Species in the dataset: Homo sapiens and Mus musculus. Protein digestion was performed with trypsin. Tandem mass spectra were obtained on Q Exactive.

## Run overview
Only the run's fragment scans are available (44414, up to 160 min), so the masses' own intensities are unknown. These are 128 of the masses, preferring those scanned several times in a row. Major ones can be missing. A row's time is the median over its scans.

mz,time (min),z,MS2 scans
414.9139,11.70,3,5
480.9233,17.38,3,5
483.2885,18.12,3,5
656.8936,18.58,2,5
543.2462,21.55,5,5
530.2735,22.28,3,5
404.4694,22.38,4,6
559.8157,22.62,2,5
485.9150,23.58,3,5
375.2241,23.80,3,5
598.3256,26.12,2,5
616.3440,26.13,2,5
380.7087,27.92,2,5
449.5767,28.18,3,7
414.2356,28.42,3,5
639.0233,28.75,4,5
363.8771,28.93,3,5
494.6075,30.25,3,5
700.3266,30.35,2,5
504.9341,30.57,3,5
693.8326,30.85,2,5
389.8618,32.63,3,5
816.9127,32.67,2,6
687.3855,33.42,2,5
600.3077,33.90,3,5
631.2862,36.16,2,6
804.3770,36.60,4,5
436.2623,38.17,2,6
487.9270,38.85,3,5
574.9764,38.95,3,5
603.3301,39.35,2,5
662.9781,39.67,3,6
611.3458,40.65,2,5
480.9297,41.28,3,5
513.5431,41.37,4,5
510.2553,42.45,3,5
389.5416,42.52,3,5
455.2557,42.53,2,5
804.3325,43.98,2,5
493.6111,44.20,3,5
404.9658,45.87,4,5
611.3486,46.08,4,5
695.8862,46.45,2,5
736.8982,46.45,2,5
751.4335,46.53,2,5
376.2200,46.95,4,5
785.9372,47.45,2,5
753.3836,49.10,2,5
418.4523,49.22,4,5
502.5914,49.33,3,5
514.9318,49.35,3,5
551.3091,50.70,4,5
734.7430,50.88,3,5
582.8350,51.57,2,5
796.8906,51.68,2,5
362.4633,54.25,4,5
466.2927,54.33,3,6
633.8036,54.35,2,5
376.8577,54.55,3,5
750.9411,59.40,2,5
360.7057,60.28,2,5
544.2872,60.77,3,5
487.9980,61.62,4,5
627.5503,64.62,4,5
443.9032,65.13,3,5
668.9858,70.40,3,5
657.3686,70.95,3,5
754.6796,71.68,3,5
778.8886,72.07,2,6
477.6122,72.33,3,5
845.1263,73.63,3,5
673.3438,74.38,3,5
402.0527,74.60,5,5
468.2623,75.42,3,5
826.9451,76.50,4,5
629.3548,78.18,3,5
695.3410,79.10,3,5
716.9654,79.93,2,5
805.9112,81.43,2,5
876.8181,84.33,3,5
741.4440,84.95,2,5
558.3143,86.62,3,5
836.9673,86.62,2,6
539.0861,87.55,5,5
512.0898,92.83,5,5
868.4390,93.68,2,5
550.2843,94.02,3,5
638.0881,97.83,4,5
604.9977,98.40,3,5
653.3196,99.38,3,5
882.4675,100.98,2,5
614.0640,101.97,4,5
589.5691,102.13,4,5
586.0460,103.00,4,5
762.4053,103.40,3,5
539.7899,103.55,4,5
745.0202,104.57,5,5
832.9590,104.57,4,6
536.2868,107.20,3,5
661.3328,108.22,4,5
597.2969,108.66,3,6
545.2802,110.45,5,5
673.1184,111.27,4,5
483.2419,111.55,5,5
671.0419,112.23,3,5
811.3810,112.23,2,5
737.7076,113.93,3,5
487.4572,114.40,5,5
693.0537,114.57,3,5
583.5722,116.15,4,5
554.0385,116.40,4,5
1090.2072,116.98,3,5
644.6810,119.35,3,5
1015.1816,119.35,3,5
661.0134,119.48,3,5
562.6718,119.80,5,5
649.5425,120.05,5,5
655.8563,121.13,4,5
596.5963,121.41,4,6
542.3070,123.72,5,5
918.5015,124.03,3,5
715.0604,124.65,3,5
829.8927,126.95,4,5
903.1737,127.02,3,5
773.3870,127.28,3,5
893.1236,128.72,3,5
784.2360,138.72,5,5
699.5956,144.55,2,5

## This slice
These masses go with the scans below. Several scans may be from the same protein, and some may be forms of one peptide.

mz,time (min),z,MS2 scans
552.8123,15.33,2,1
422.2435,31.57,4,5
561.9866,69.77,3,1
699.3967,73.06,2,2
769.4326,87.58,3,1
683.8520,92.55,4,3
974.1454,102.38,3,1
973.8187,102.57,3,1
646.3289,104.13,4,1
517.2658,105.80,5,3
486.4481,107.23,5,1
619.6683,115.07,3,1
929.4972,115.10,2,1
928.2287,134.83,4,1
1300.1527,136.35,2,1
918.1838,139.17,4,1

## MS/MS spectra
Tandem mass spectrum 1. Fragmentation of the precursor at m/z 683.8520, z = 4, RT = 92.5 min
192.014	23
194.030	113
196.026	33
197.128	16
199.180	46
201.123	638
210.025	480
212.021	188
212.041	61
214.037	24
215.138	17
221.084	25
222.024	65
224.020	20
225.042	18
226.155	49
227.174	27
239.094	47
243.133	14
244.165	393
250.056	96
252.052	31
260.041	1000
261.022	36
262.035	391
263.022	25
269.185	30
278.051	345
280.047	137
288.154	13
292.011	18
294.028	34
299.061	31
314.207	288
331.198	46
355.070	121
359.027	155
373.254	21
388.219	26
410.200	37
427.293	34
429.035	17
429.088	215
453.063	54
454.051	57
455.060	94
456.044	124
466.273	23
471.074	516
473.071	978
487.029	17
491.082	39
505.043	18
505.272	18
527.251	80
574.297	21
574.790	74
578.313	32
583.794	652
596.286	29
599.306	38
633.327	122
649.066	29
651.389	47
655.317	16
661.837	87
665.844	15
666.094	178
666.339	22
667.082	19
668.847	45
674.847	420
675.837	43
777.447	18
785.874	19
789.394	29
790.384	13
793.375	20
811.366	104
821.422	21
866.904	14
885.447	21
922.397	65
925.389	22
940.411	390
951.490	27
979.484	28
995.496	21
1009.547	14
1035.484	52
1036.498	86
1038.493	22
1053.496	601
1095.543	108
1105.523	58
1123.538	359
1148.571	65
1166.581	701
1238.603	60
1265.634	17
Fragment ions: -
Sequence: unknown

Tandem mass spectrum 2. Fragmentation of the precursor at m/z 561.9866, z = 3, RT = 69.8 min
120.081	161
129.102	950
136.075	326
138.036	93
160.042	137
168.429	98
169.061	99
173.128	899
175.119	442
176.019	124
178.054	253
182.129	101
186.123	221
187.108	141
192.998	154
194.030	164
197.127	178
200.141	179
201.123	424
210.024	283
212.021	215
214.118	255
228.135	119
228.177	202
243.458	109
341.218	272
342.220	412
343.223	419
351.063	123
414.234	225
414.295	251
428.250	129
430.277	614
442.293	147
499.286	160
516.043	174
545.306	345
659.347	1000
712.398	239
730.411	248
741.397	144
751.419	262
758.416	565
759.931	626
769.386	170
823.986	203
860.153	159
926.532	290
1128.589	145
Fragment ions: 175.119 y1+, 430.277 y4+, 545.306 y5+, 659.347 y6+, 758.416 y7+, 1128.589 y11+, 201.123 b2+, 428.250 b4+, 730.411 b7+, 414.234 b8++, 926.532 b9+, 712.398 b7-H2O+, 173.128 a2+, 186.123 int VN-CO, 197.127 int PV, 200.141 int QV-CO, 214.118 int VN, 228.135 int QV, 341.218 int LQV
Sequence: SLQVKSSPVVNDGVVR
Conf.: 99%
Competing matches: none

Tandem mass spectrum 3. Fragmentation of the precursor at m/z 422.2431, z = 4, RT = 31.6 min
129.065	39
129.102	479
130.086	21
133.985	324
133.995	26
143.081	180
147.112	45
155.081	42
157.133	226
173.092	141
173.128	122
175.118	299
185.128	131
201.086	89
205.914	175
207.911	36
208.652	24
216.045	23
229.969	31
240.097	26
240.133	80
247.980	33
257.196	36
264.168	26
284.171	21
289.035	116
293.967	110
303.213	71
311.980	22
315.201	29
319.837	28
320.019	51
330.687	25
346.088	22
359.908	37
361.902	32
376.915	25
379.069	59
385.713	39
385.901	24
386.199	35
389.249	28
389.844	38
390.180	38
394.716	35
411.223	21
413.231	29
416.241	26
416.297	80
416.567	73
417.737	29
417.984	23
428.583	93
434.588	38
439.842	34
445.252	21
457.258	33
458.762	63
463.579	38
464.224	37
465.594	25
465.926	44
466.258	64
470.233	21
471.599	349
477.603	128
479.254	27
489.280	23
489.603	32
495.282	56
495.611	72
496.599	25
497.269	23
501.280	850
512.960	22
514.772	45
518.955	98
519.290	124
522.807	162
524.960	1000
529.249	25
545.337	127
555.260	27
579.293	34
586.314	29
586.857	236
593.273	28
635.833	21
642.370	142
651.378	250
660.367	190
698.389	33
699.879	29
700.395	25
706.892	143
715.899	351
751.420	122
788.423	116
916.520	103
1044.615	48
Fragment ions: -
Sequence: unknown

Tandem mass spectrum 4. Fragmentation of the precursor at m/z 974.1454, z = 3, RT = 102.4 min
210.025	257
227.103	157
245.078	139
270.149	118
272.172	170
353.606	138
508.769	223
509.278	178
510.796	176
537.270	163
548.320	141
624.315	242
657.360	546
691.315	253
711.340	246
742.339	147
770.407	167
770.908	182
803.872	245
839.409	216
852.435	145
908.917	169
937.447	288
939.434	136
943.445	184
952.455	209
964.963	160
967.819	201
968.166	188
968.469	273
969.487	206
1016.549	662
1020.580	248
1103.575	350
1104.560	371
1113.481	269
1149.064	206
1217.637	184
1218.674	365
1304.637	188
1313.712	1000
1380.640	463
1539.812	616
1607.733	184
Fragment ions: 272.172 y2+, 548.320 y4+, 1016.549 y8+, 1103.575 y9+, 1313.712 y11+, 657.360 y11++, 1539.812 y13+, 770.407 y13++, 624.315 b6+, 711.340 b7+, 937.447 b9+, 1380.640 b13+, 803.872 b15++, 952.455 b18++, 943.445 b18-H2O++, 967.819 parent-H2O+++, 227.103 int PE, 770.908 y13++ 13C
Sequence: ALQSHSSPEGKEEPEPLSPELEYIPR at M+1
Conf.: 40%
Competing matches: none

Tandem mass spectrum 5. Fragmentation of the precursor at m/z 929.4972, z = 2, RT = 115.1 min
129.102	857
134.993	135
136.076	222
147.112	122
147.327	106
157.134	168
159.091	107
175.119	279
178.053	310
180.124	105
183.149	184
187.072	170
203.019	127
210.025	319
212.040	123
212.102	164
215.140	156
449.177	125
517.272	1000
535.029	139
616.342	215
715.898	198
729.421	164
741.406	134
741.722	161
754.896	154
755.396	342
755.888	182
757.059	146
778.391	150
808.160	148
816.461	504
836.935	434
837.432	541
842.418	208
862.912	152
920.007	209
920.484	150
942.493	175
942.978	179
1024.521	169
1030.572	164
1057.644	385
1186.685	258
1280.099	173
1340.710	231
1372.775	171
Fragment ions: 175.119 y1+, 517.272 y5+, 616.342 y6+, 729.421 y7+, 816.461 y8+, 1057.644 y10+, 1186.685 y11+, 1372.775 y12+, 836.935 y16++, 1340.710 b13+, 1024.521 b10-NH3+, 157.134 a2+, 920.007 parent-H2O++, 920.484 parent-NH3++, 187.072 int GE, 159.091 immonium W, 837.432 y16++ 13C
Sequence: ALGGEGWEKLSLVPSSAR at M+1
Conf.: 99%
Competing matches: none

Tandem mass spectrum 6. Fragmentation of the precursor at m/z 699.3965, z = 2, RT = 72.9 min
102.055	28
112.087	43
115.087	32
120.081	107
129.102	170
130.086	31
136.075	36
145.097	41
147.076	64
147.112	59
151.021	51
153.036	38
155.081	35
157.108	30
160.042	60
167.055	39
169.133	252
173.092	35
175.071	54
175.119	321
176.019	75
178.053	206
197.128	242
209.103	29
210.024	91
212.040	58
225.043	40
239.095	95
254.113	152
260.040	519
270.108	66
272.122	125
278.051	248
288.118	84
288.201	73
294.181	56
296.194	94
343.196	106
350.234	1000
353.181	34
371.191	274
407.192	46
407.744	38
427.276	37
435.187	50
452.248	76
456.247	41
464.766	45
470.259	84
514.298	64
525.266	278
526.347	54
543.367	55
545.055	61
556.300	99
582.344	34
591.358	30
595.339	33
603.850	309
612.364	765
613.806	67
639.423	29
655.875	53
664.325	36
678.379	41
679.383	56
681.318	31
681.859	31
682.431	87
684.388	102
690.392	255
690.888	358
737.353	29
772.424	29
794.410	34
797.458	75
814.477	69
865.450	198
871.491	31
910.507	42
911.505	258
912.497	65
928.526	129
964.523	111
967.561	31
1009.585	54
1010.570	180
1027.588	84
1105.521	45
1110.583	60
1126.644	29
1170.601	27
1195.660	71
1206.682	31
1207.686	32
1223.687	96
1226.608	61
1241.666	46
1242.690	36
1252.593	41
Fragment ions: 175.119 y1+, 288.201 y2+, 543.367 y4+, 350.234 y6++, 814.477 y7+, 407.744 y7++, 928.526 y8+, 464.766 y8++, 1027.588 y9+, 514.298 y9++, 1126.644 y10+, 612.364 y11++, 655.875 y12++, 175.071 b2+, 272.122 b3+, 371.191 b4+, 470.259 b5+, 1110.583 b11+, 1223.687 b12+, 157.108 y1-H2O+, 427.276 y3-NH3+, 526.347 y4-NH3+, 682.431 y6-NH3+, 797.458 y7-NH3+, 910.507 y8-H2O+, 911.505 y8-NH3+, 456.247 y8-NH3++, 1009.585 y9-H2O+, 1010.570 y9-NH3+, 1206.682 y11-NH3+, 603.850 y11-NH3++, 254.113 b3-H2O+, 353.181 b4-H2O+, 452.248 b5-H2O+, 681.318 b7-H2O+, 147.076 a2+, 343.196 a4+, 690.392 parent-H2O++, 690.888 parent-NH3++, 169.133 int PV-CO, 197.128 int PV, 296.194 int PVV, 525.266 int PVVND, 112.087 immonium R-NH3, 1207.686 y11-NH3+ 13C
Sequence: SSPVVNDGVVRLR
Conf.: 99%
Competing matches: none

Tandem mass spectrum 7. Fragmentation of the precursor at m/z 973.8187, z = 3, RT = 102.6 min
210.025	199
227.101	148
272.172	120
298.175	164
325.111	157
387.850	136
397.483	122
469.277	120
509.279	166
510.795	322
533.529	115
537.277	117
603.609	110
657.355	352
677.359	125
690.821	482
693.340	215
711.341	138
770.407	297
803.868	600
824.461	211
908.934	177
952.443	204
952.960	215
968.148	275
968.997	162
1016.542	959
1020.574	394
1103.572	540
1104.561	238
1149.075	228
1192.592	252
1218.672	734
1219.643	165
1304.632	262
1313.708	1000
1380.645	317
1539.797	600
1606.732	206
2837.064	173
Fragment ions: 272.172 y2+, 677.359 y5+, 1016.542 y8+, 1103.572 y9+, 1313.708 y11+, 657.355 y11++, 1539.797 y13+, 770.407 y13++, 537.277 b5+, 711.341 b7+, 1380.645 b13+, 690.821 b13++, 1606.732 b15+, 803.868 b15++, 908.934 b17++, 952.443 b18++, 693.340 b7-H2O+, 1104.561 b11-H2O+, 509.279 a5+, 968.148 parent-NH3+++, 227.101 int PE, 298.175 int PLS
Sequence: ALQSHSSPEGKEEPEPLSPELEYIPR
Conf.: 90%
Competing matches: none

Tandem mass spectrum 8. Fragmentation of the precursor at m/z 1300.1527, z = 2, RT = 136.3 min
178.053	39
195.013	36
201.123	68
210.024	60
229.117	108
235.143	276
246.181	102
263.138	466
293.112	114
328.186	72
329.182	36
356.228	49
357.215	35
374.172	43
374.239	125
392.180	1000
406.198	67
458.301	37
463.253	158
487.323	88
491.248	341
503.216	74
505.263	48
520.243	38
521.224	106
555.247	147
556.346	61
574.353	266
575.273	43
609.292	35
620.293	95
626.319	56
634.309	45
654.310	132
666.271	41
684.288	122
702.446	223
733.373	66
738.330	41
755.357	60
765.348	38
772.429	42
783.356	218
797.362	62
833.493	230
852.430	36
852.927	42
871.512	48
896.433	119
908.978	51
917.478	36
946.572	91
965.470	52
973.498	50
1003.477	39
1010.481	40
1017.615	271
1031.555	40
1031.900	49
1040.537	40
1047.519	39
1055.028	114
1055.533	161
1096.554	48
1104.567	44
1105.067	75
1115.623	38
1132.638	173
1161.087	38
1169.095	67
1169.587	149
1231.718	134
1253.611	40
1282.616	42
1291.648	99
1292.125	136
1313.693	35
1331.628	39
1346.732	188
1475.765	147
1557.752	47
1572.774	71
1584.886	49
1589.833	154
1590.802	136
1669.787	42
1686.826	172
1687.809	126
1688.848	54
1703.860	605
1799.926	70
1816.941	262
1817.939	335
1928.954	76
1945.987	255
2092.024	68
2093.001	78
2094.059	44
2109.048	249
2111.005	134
Fragment ions: 246.181 y2+, 374.239 y3+, 487.323 y4+, 574.353 y5+, 702.446 y6+, 833.493 y7+, 946.572 y8+, 1017.615 y9+, 1132.638 y10+, 1231.718 y11+, 1346.732 y12+, 1475.765 y13+, 1589.833 y14+, 1703.860 y15+, 852.430 y15++, 1816.941 y16+, 908.978 y16++, 1945.987 y17+, 973.498 y17++, 2109.048 y18+, 1055.028 y18++, 1104.567 y19++, 1169.095 y20++, 263.138 b2+, 392.180 b3+, 491.248 b4+, 654.310 b5+, 783.356 b6+, 896.433 b7+, 1010.481 b8+, 356.228 y3-H2O+, 357.215 y3-NH3+, 556.346 y5-H2O+, 1115.623 y10-NH3+, 1572.774 y14-NH3+, 1686.826 y15-NH3+, 1799.926 y16-NH3+, 1928.954 y17-NH3+, 2092.024 y18-NH3+, 374.172 b3-H2O+, 765.348 b6-H2O+, 235.143 a2+, 463.253 a4+, 626.319 a5+, 755.357 a6+, 1291.648 parent-NH3++, 201.123 int SL, 229.117 int VE, 293.112 int YE, 328.186 int VEV, 329.182 int SLQ, 406.198 int YEI, 505.263 int VYEI, 520.243 int YEIN, 521.224 int EVYE, 852.927 y15++ 13C, 1055.533 y18++ 13C, 1105.067 y19++ 13C, 1169.587 y20++ 13C, 1817.939 y16+ 13C
Sequence: YVEVYEINNEDVDALMKSLQVK
Conf.: 99%
Competing matches: none

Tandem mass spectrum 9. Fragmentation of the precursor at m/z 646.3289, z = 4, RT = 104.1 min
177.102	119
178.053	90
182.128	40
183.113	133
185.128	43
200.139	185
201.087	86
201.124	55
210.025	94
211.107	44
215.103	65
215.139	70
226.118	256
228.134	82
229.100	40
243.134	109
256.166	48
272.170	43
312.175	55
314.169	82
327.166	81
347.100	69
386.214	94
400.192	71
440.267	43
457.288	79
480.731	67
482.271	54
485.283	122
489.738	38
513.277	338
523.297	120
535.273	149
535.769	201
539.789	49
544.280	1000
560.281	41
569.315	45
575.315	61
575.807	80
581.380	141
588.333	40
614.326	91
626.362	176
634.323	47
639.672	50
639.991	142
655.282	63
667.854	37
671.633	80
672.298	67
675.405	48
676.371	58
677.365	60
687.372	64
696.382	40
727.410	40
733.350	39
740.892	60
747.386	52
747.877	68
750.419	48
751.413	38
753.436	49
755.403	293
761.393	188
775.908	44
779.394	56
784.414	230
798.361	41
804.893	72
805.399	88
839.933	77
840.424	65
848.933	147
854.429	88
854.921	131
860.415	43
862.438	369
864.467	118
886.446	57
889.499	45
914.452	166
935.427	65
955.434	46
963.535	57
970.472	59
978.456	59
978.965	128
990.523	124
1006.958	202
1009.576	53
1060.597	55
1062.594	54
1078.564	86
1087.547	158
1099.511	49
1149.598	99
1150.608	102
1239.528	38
Fragment ions: 312.175 y2+, 440.267 y3+, 569.315 y4+, 228.134 y5+++, 753.436 y6+, 1009.576 y8+, 676.371 y11++, 740.892 y12++, 784.414 y13++, 848.933 y14++, 914.452 y15++, 978.965 y16++, 400.192 b4+, 513.277 b5+, 626.362 b6+, 755.403 b7+, 886.446 b8+, 667.854 y11-NH3++, 775.908 y13-NH3++, 839.933 y14-H2O++, 840.424 y14-NH3++, 970.472 y16-NH3++, 485.283 a5+, 727.410 a7+, 314.169 int ALE
Sequence: RGDALIEMESEQDVQKALEKHR
Conf.: 99%
Competing matches: none

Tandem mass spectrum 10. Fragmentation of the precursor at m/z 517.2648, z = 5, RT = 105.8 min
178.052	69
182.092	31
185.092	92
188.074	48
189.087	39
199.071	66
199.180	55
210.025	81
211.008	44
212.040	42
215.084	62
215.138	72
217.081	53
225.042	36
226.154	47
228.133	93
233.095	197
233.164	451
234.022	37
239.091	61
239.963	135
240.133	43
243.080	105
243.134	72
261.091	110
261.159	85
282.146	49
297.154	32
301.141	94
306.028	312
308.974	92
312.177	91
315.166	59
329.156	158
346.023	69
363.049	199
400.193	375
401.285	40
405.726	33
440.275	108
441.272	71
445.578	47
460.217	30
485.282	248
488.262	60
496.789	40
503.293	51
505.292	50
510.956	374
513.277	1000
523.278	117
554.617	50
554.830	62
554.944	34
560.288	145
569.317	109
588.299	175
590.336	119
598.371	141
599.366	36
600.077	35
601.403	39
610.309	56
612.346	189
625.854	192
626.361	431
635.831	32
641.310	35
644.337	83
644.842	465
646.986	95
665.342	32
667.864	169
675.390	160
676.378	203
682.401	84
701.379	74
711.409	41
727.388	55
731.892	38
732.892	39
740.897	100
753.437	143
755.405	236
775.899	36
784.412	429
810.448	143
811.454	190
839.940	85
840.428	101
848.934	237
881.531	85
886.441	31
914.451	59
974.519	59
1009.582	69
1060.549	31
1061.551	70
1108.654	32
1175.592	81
Same neutral mass as scan 9, at another charge, but 2 min later. Shared peaks include scan 9's y4+, y6+, y8+, y11++, y12++, y13++, y14++ and y15++.
Fragment ions: 312.177 y2+, 440.275 y3+, 569.317 y4+, 682.401 y5+, 753.437 y6+, 881.531 y7+, 441.272 y7++, 1009.582 y8+, 505.292 y8++, 1108.654 y9+, 554.830 y9++, 612.346 y10++, 676.378 y11++, 740.897 y12++, 784.412 y13++, 523.278 y13+++, 848.934 y14++, 914.451 y15++, 329.156 b3+, 400.193 b4+, 513.277 b5+, 626.361 b6+, 755.405 b7+, 886.441 b8+, 496.789 y8-NH3++, 667.864 y11-NH3++, 731.892 y12-H2O++, 775.899 y13-NH3++, 839.940 y14-H2O++, 840.428 y14-NH3++, 485.282 a5+, 189.087 int ES-CO, 199.071 int ES-H2O, 215.138 int IE-CO, 217.081 int ES, 228.133 int VQ, 233.095 int EM-CO, 243.080 int EM-H2O, 243.134 int IE, 261.091 int EM
Sequence: RGDALIEMESEQDVQKALEKHR
Conf.: 99%
Competing matches: none

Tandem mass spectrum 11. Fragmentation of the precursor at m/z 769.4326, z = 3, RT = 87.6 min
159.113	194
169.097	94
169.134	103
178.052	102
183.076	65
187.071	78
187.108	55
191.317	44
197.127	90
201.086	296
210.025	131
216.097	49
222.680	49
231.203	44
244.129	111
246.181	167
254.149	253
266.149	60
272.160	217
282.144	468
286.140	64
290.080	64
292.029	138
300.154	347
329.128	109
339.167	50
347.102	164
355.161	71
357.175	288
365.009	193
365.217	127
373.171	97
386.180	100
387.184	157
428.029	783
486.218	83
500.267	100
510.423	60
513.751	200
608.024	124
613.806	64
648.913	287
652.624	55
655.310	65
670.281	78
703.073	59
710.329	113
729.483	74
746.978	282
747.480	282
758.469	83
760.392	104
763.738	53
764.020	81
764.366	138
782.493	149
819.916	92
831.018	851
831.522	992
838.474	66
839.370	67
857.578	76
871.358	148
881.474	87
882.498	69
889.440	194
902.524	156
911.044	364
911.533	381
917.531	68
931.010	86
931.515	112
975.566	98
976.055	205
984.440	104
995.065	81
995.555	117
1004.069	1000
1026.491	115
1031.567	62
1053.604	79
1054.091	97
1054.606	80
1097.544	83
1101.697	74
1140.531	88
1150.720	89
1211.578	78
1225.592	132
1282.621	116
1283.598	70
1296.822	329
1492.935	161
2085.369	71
Fragment ions: 246.181 y2+, 729.483 y6+, 857.578 y7+, 1296.822 y11+, 648.913 y11++, 1492.935 y13+, 746.978 y13++, 782.493 y14++, 831.018 y15++, 911.044 y16++, 975.566 y17++, 1004.069 y18++, 1053.604 y19++, 201.086 b2+, 300.154 b3+, 357.175 b4+, 486.218 b5+, 902.524 y16-NH3++, 995.065 y18-H2O++, 995.555 y18-NH3++, 183.076 b2-H2O+, 282.144 b3-H2O+, 339.167 b4-H2O+, 272.160 a3+, 159.113 int SV-CO, 169.097 int PA, 169.134 int PV-CO, 187.071 int GE, 187.108 int SV, 197.127 int PV, 244.129 int KD, 266.149 int PAP, 286.140 int VGE, 290.080 int EC[+57.0215], 329.128 int C[+57.0215]PA, 347.102 int GEC[+57.0215], 365.217 int PAPV, 373.171 int SVGE, 747.480 y13++ 13C, 831.522 y15++ 13C
Sequence: [+42.0106]-ASVGEC[+57.0215]PAPVPVKDKKLLEVK
Conf.: 99%
Competing matches: none

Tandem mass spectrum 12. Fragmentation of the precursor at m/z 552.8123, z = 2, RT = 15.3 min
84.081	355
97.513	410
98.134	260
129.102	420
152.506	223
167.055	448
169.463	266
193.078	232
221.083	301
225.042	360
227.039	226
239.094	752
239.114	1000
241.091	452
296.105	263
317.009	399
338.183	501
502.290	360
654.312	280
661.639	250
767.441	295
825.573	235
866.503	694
Fragment ions: 767.441 y7+, 866.503 y8+, 502.290 y9++, 239.114 b2+, 338.183 b3+, 129.102 y1-H2O+, 84.081 immonium K-NH3
Sequence: THVGSYKGKK
Conf.: 90%
Competing matches: none

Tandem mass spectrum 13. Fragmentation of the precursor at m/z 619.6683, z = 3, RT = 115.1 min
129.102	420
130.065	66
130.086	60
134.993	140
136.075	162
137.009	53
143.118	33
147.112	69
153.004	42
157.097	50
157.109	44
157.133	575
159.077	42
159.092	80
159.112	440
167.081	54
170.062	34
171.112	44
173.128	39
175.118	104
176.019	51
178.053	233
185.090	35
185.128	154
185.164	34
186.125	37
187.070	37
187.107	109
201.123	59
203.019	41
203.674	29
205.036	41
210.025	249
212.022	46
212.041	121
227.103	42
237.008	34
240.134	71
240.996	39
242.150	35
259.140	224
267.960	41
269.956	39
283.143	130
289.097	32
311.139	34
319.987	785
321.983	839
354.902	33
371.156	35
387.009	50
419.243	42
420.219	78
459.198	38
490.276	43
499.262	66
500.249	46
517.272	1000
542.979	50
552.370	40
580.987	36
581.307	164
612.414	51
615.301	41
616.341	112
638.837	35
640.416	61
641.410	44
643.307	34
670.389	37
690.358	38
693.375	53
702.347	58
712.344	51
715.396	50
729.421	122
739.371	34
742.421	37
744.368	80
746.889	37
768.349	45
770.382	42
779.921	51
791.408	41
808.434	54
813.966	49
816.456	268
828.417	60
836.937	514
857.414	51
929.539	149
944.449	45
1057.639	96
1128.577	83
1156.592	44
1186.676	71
Fragment ions: 175.118 y1+, 420.219 y4+, 517.272 y5+, 259.140 y5++, 616.341 y6+, 729.421 y7+, 816.456 y8+, 929.539 y9+, 1057.639 y10+, 1186.676 y11+, 715.396 y13++, 779.921 y14++, 836.937 y16++, 185.128 b2+, 242.150 b3+, 1128.577 b11+, 157.109 y1-H2O+, 499.262 y5-H2O+, 500.249 y5-NH3+, 828.417 y16-NH3++, 157.133 a2+, 159.092 immonium W
Sequence: ALGGEGWEKLSLVPSSAR
Conf.: 99%
Competing matches: none

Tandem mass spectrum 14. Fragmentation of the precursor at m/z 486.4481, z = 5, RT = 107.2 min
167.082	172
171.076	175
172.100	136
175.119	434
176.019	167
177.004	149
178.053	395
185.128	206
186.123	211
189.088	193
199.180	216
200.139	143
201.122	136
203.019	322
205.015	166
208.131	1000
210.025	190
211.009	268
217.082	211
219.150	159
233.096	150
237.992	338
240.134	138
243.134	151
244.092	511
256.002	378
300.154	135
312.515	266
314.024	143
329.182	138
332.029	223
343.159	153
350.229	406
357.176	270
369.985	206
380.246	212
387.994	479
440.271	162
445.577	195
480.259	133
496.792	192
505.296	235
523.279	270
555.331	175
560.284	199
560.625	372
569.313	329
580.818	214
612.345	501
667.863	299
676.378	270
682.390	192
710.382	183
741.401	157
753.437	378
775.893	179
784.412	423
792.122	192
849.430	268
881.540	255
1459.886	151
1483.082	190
Fragment ions: 175.119 y1+, 440.271 y3+, 569.313 y4+, 682.390 y5+, 753.437 y6+, 881.540 y7+, 505.296 y8++, 612.345 y10++, 676.378 y11++, 784.412 y13++, 523.279 y13+++, 244.092 b3+, 357.176 b4+, 667.863 y11-NH3++, 775.893 y13-NH3++, 329.182 a4+, 300.154 int DAL, 343.159 int QDV
Sequence: GDALIEMESEQDVQKALEKHR at M+2
Conf.: 99%
Competing matches: none

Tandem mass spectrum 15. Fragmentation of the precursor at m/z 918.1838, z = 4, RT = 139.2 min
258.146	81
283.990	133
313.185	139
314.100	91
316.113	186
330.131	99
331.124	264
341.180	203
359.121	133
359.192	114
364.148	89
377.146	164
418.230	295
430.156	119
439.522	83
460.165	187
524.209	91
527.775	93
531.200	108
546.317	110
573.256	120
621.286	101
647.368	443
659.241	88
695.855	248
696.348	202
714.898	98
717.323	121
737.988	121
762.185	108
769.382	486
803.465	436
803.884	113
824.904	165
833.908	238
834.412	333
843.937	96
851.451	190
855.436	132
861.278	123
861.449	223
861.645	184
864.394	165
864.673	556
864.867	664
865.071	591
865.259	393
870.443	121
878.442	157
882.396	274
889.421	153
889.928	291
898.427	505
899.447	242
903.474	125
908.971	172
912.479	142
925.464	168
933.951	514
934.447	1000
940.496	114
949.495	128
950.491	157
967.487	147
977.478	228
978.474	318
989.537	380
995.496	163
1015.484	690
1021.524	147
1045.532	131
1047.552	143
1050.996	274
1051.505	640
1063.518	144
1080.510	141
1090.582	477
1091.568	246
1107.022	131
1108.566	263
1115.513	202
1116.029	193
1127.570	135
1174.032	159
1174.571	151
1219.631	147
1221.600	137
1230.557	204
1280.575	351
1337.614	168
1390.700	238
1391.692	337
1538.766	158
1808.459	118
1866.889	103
Fragment ions: 418.230 y4+, 546.317 y5+, 647.368 y6+, 803.465 y8+, 989.537 y9+, 1090.582 y10+, 1219.631 y11+, 1390.700 y13+, 695.855 y13++, 769.382 y14++, 833.908 y15++, 898.427 y16++, 1866.889 y17+, 933.951 y17++, 1015.484 y18++, 1050.996 y19++, 1115.513 y20++, 1280.575 y23++, 978.474 y26+++, 359.192 b4+, 621.286 b6+, 882.396 b8+, 995.496 b9+, 1108.566 b10+, 258.146 y2-H2O+, 824.904 y15-H2O++, 889.421 y16-H2O++, 889.928 y16-NH3++, 1107.022 y20-NH3++, 341.180 b4-H2O+, 717.323 b7-H2O+, 864.394 b8-H2O+, 977.478 b9-H2O+, 967.487 a9+, 316.113 int DEA, 330.131 int AEE, 331.124 int TND, 359.121 int NDE, 364.148 int EAY, 377.146 int FDN, 430.156 int NDEA, 460.165 int TNDE, 834.412 y15++ 13C, 934.447 y17++ 13C, 1051.505 y19++ 13C, 1391.692 y13+ 13C
Sequence: SGTIFDNFLITNDEAYAEEFGNETWGVTKAAEK at M+2
Conf.: 95%
Competing matches: none

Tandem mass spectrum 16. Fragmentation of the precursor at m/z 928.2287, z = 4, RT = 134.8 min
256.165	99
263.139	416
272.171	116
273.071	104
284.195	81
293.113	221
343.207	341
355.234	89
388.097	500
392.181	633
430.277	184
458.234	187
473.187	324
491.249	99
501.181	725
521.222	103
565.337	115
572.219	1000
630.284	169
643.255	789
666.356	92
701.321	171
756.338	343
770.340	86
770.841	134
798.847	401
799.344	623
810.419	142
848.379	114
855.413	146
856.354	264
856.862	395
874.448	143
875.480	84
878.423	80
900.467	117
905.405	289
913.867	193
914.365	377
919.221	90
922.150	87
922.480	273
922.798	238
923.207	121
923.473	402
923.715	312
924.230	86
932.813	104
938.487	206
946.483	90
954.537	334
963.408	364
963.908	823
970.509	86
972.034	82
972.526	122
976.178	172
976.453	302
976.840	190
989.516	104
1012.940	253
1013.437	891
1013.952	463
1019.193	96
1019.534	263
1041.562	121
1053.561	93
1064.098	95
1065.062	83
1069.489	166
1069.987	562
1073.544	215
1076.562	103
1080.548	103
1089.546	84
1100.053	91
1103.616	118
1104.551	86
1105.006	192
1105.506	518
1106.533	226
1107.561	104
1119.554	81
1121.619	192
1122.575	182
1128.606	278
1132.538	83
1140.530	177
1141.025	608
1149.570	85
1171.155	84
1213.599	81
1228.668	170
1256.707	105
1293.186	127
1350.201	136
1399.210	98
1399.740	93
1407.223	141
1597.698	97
Fragment ions: 430.277 y4+, 954.537 y9+, 1041.562 y10+, 1128.606 y11+, 1256.707 y12+, 972.034 y18++, 1064.098 y20++, 1121.619 y21++, 1171.155 y22++, 1228.668 y23++, 1293.186 y24++, 1350.201 y25++, 900.467 y25+++, 1407.223 y26++, 938.487 y26+++, 976.178 y27+++, 1019.193 y28+++, 1073.544 y29+++, 1149.570 y31+++, 263.139 b2+, 392.181 b3+, 491.249 b4+, 878.423 b7-H2O+, 1106.533 b9-H2O+, 1105.006 b19-NH3++, 923.473 parent-H2O++++, 923.715 parent-NH3++++, 256.165 int GVV, 521.222 int EVYE, 1019.534 y28+++ 13C, 1105.506 b19-NH3++ 13C
Sequence: YVEVYEINNEDVDALMKSLQVKSSPVVNDGVVR at M+1
Conf.: 98%
Competing matches: none

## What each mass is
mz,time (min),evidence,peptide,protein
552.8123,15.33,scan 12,THVGSYKGKK,GRSF1
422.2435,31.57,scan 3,unassigned,-
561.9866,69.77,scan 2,SLQVKSSPVVNDGVVR,GRSF1
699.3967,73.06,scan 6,SSPVVNDGVVRLR,GRSF1
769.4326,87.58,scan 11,[+42.0106]-ASVGEC[+57.0215]PAPVPVKDKKLLEVK,ATP5MF
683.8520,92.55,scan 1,unassigned,-
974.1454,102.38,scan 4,ALQSHSSPEGKEEPEPLSPELEYIPR at M+1 (only a guess),"PNKD (or a close relative), if the peptide is right"
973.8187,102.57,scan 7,ALQSHSSPEGKEEPEPLSPELEYIPR,PNKD (or a close relative)
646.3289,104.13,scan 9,RGDALIEMESEQDVQKALEKHR,GRSF1
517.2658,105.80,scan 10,RGDALIEMESEQDVQKALEKHR,GRSF1
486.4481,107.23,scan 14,GDALIEMESEQDVQKALEKHR at M+2,GRSF1
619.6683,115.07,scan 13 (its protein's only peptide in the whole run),ALGGEGWEKLSLVPSSAR,FLAD1 (rests on one peptide)
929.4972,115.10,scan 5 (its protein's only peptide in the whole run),ALGGEGWEKLSLVPSSAR at M+1,FLAD1 (rests on one peptide)
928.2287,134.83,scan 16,YVEVYEINNEDVDALMKSLQVKSSPVVNDGVVR at M+1,GRSF1
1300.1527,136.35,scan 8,YVEVYEINNEDVDALMKSLQVK,GRSF1
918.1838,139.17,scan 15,SGTIFDNFLITNDEAYAEEFGNETWGVTKAAEK at M+2,CALR

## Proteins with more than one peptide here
- Scans 2, 6, 8, 9, 10, 12, 14 and 16: 7 peptides of G-rich sequence factor 1 (GRSF1, Q12849). These scans cover residues 193-214, 221-255 and 331-340 of its 480 residues.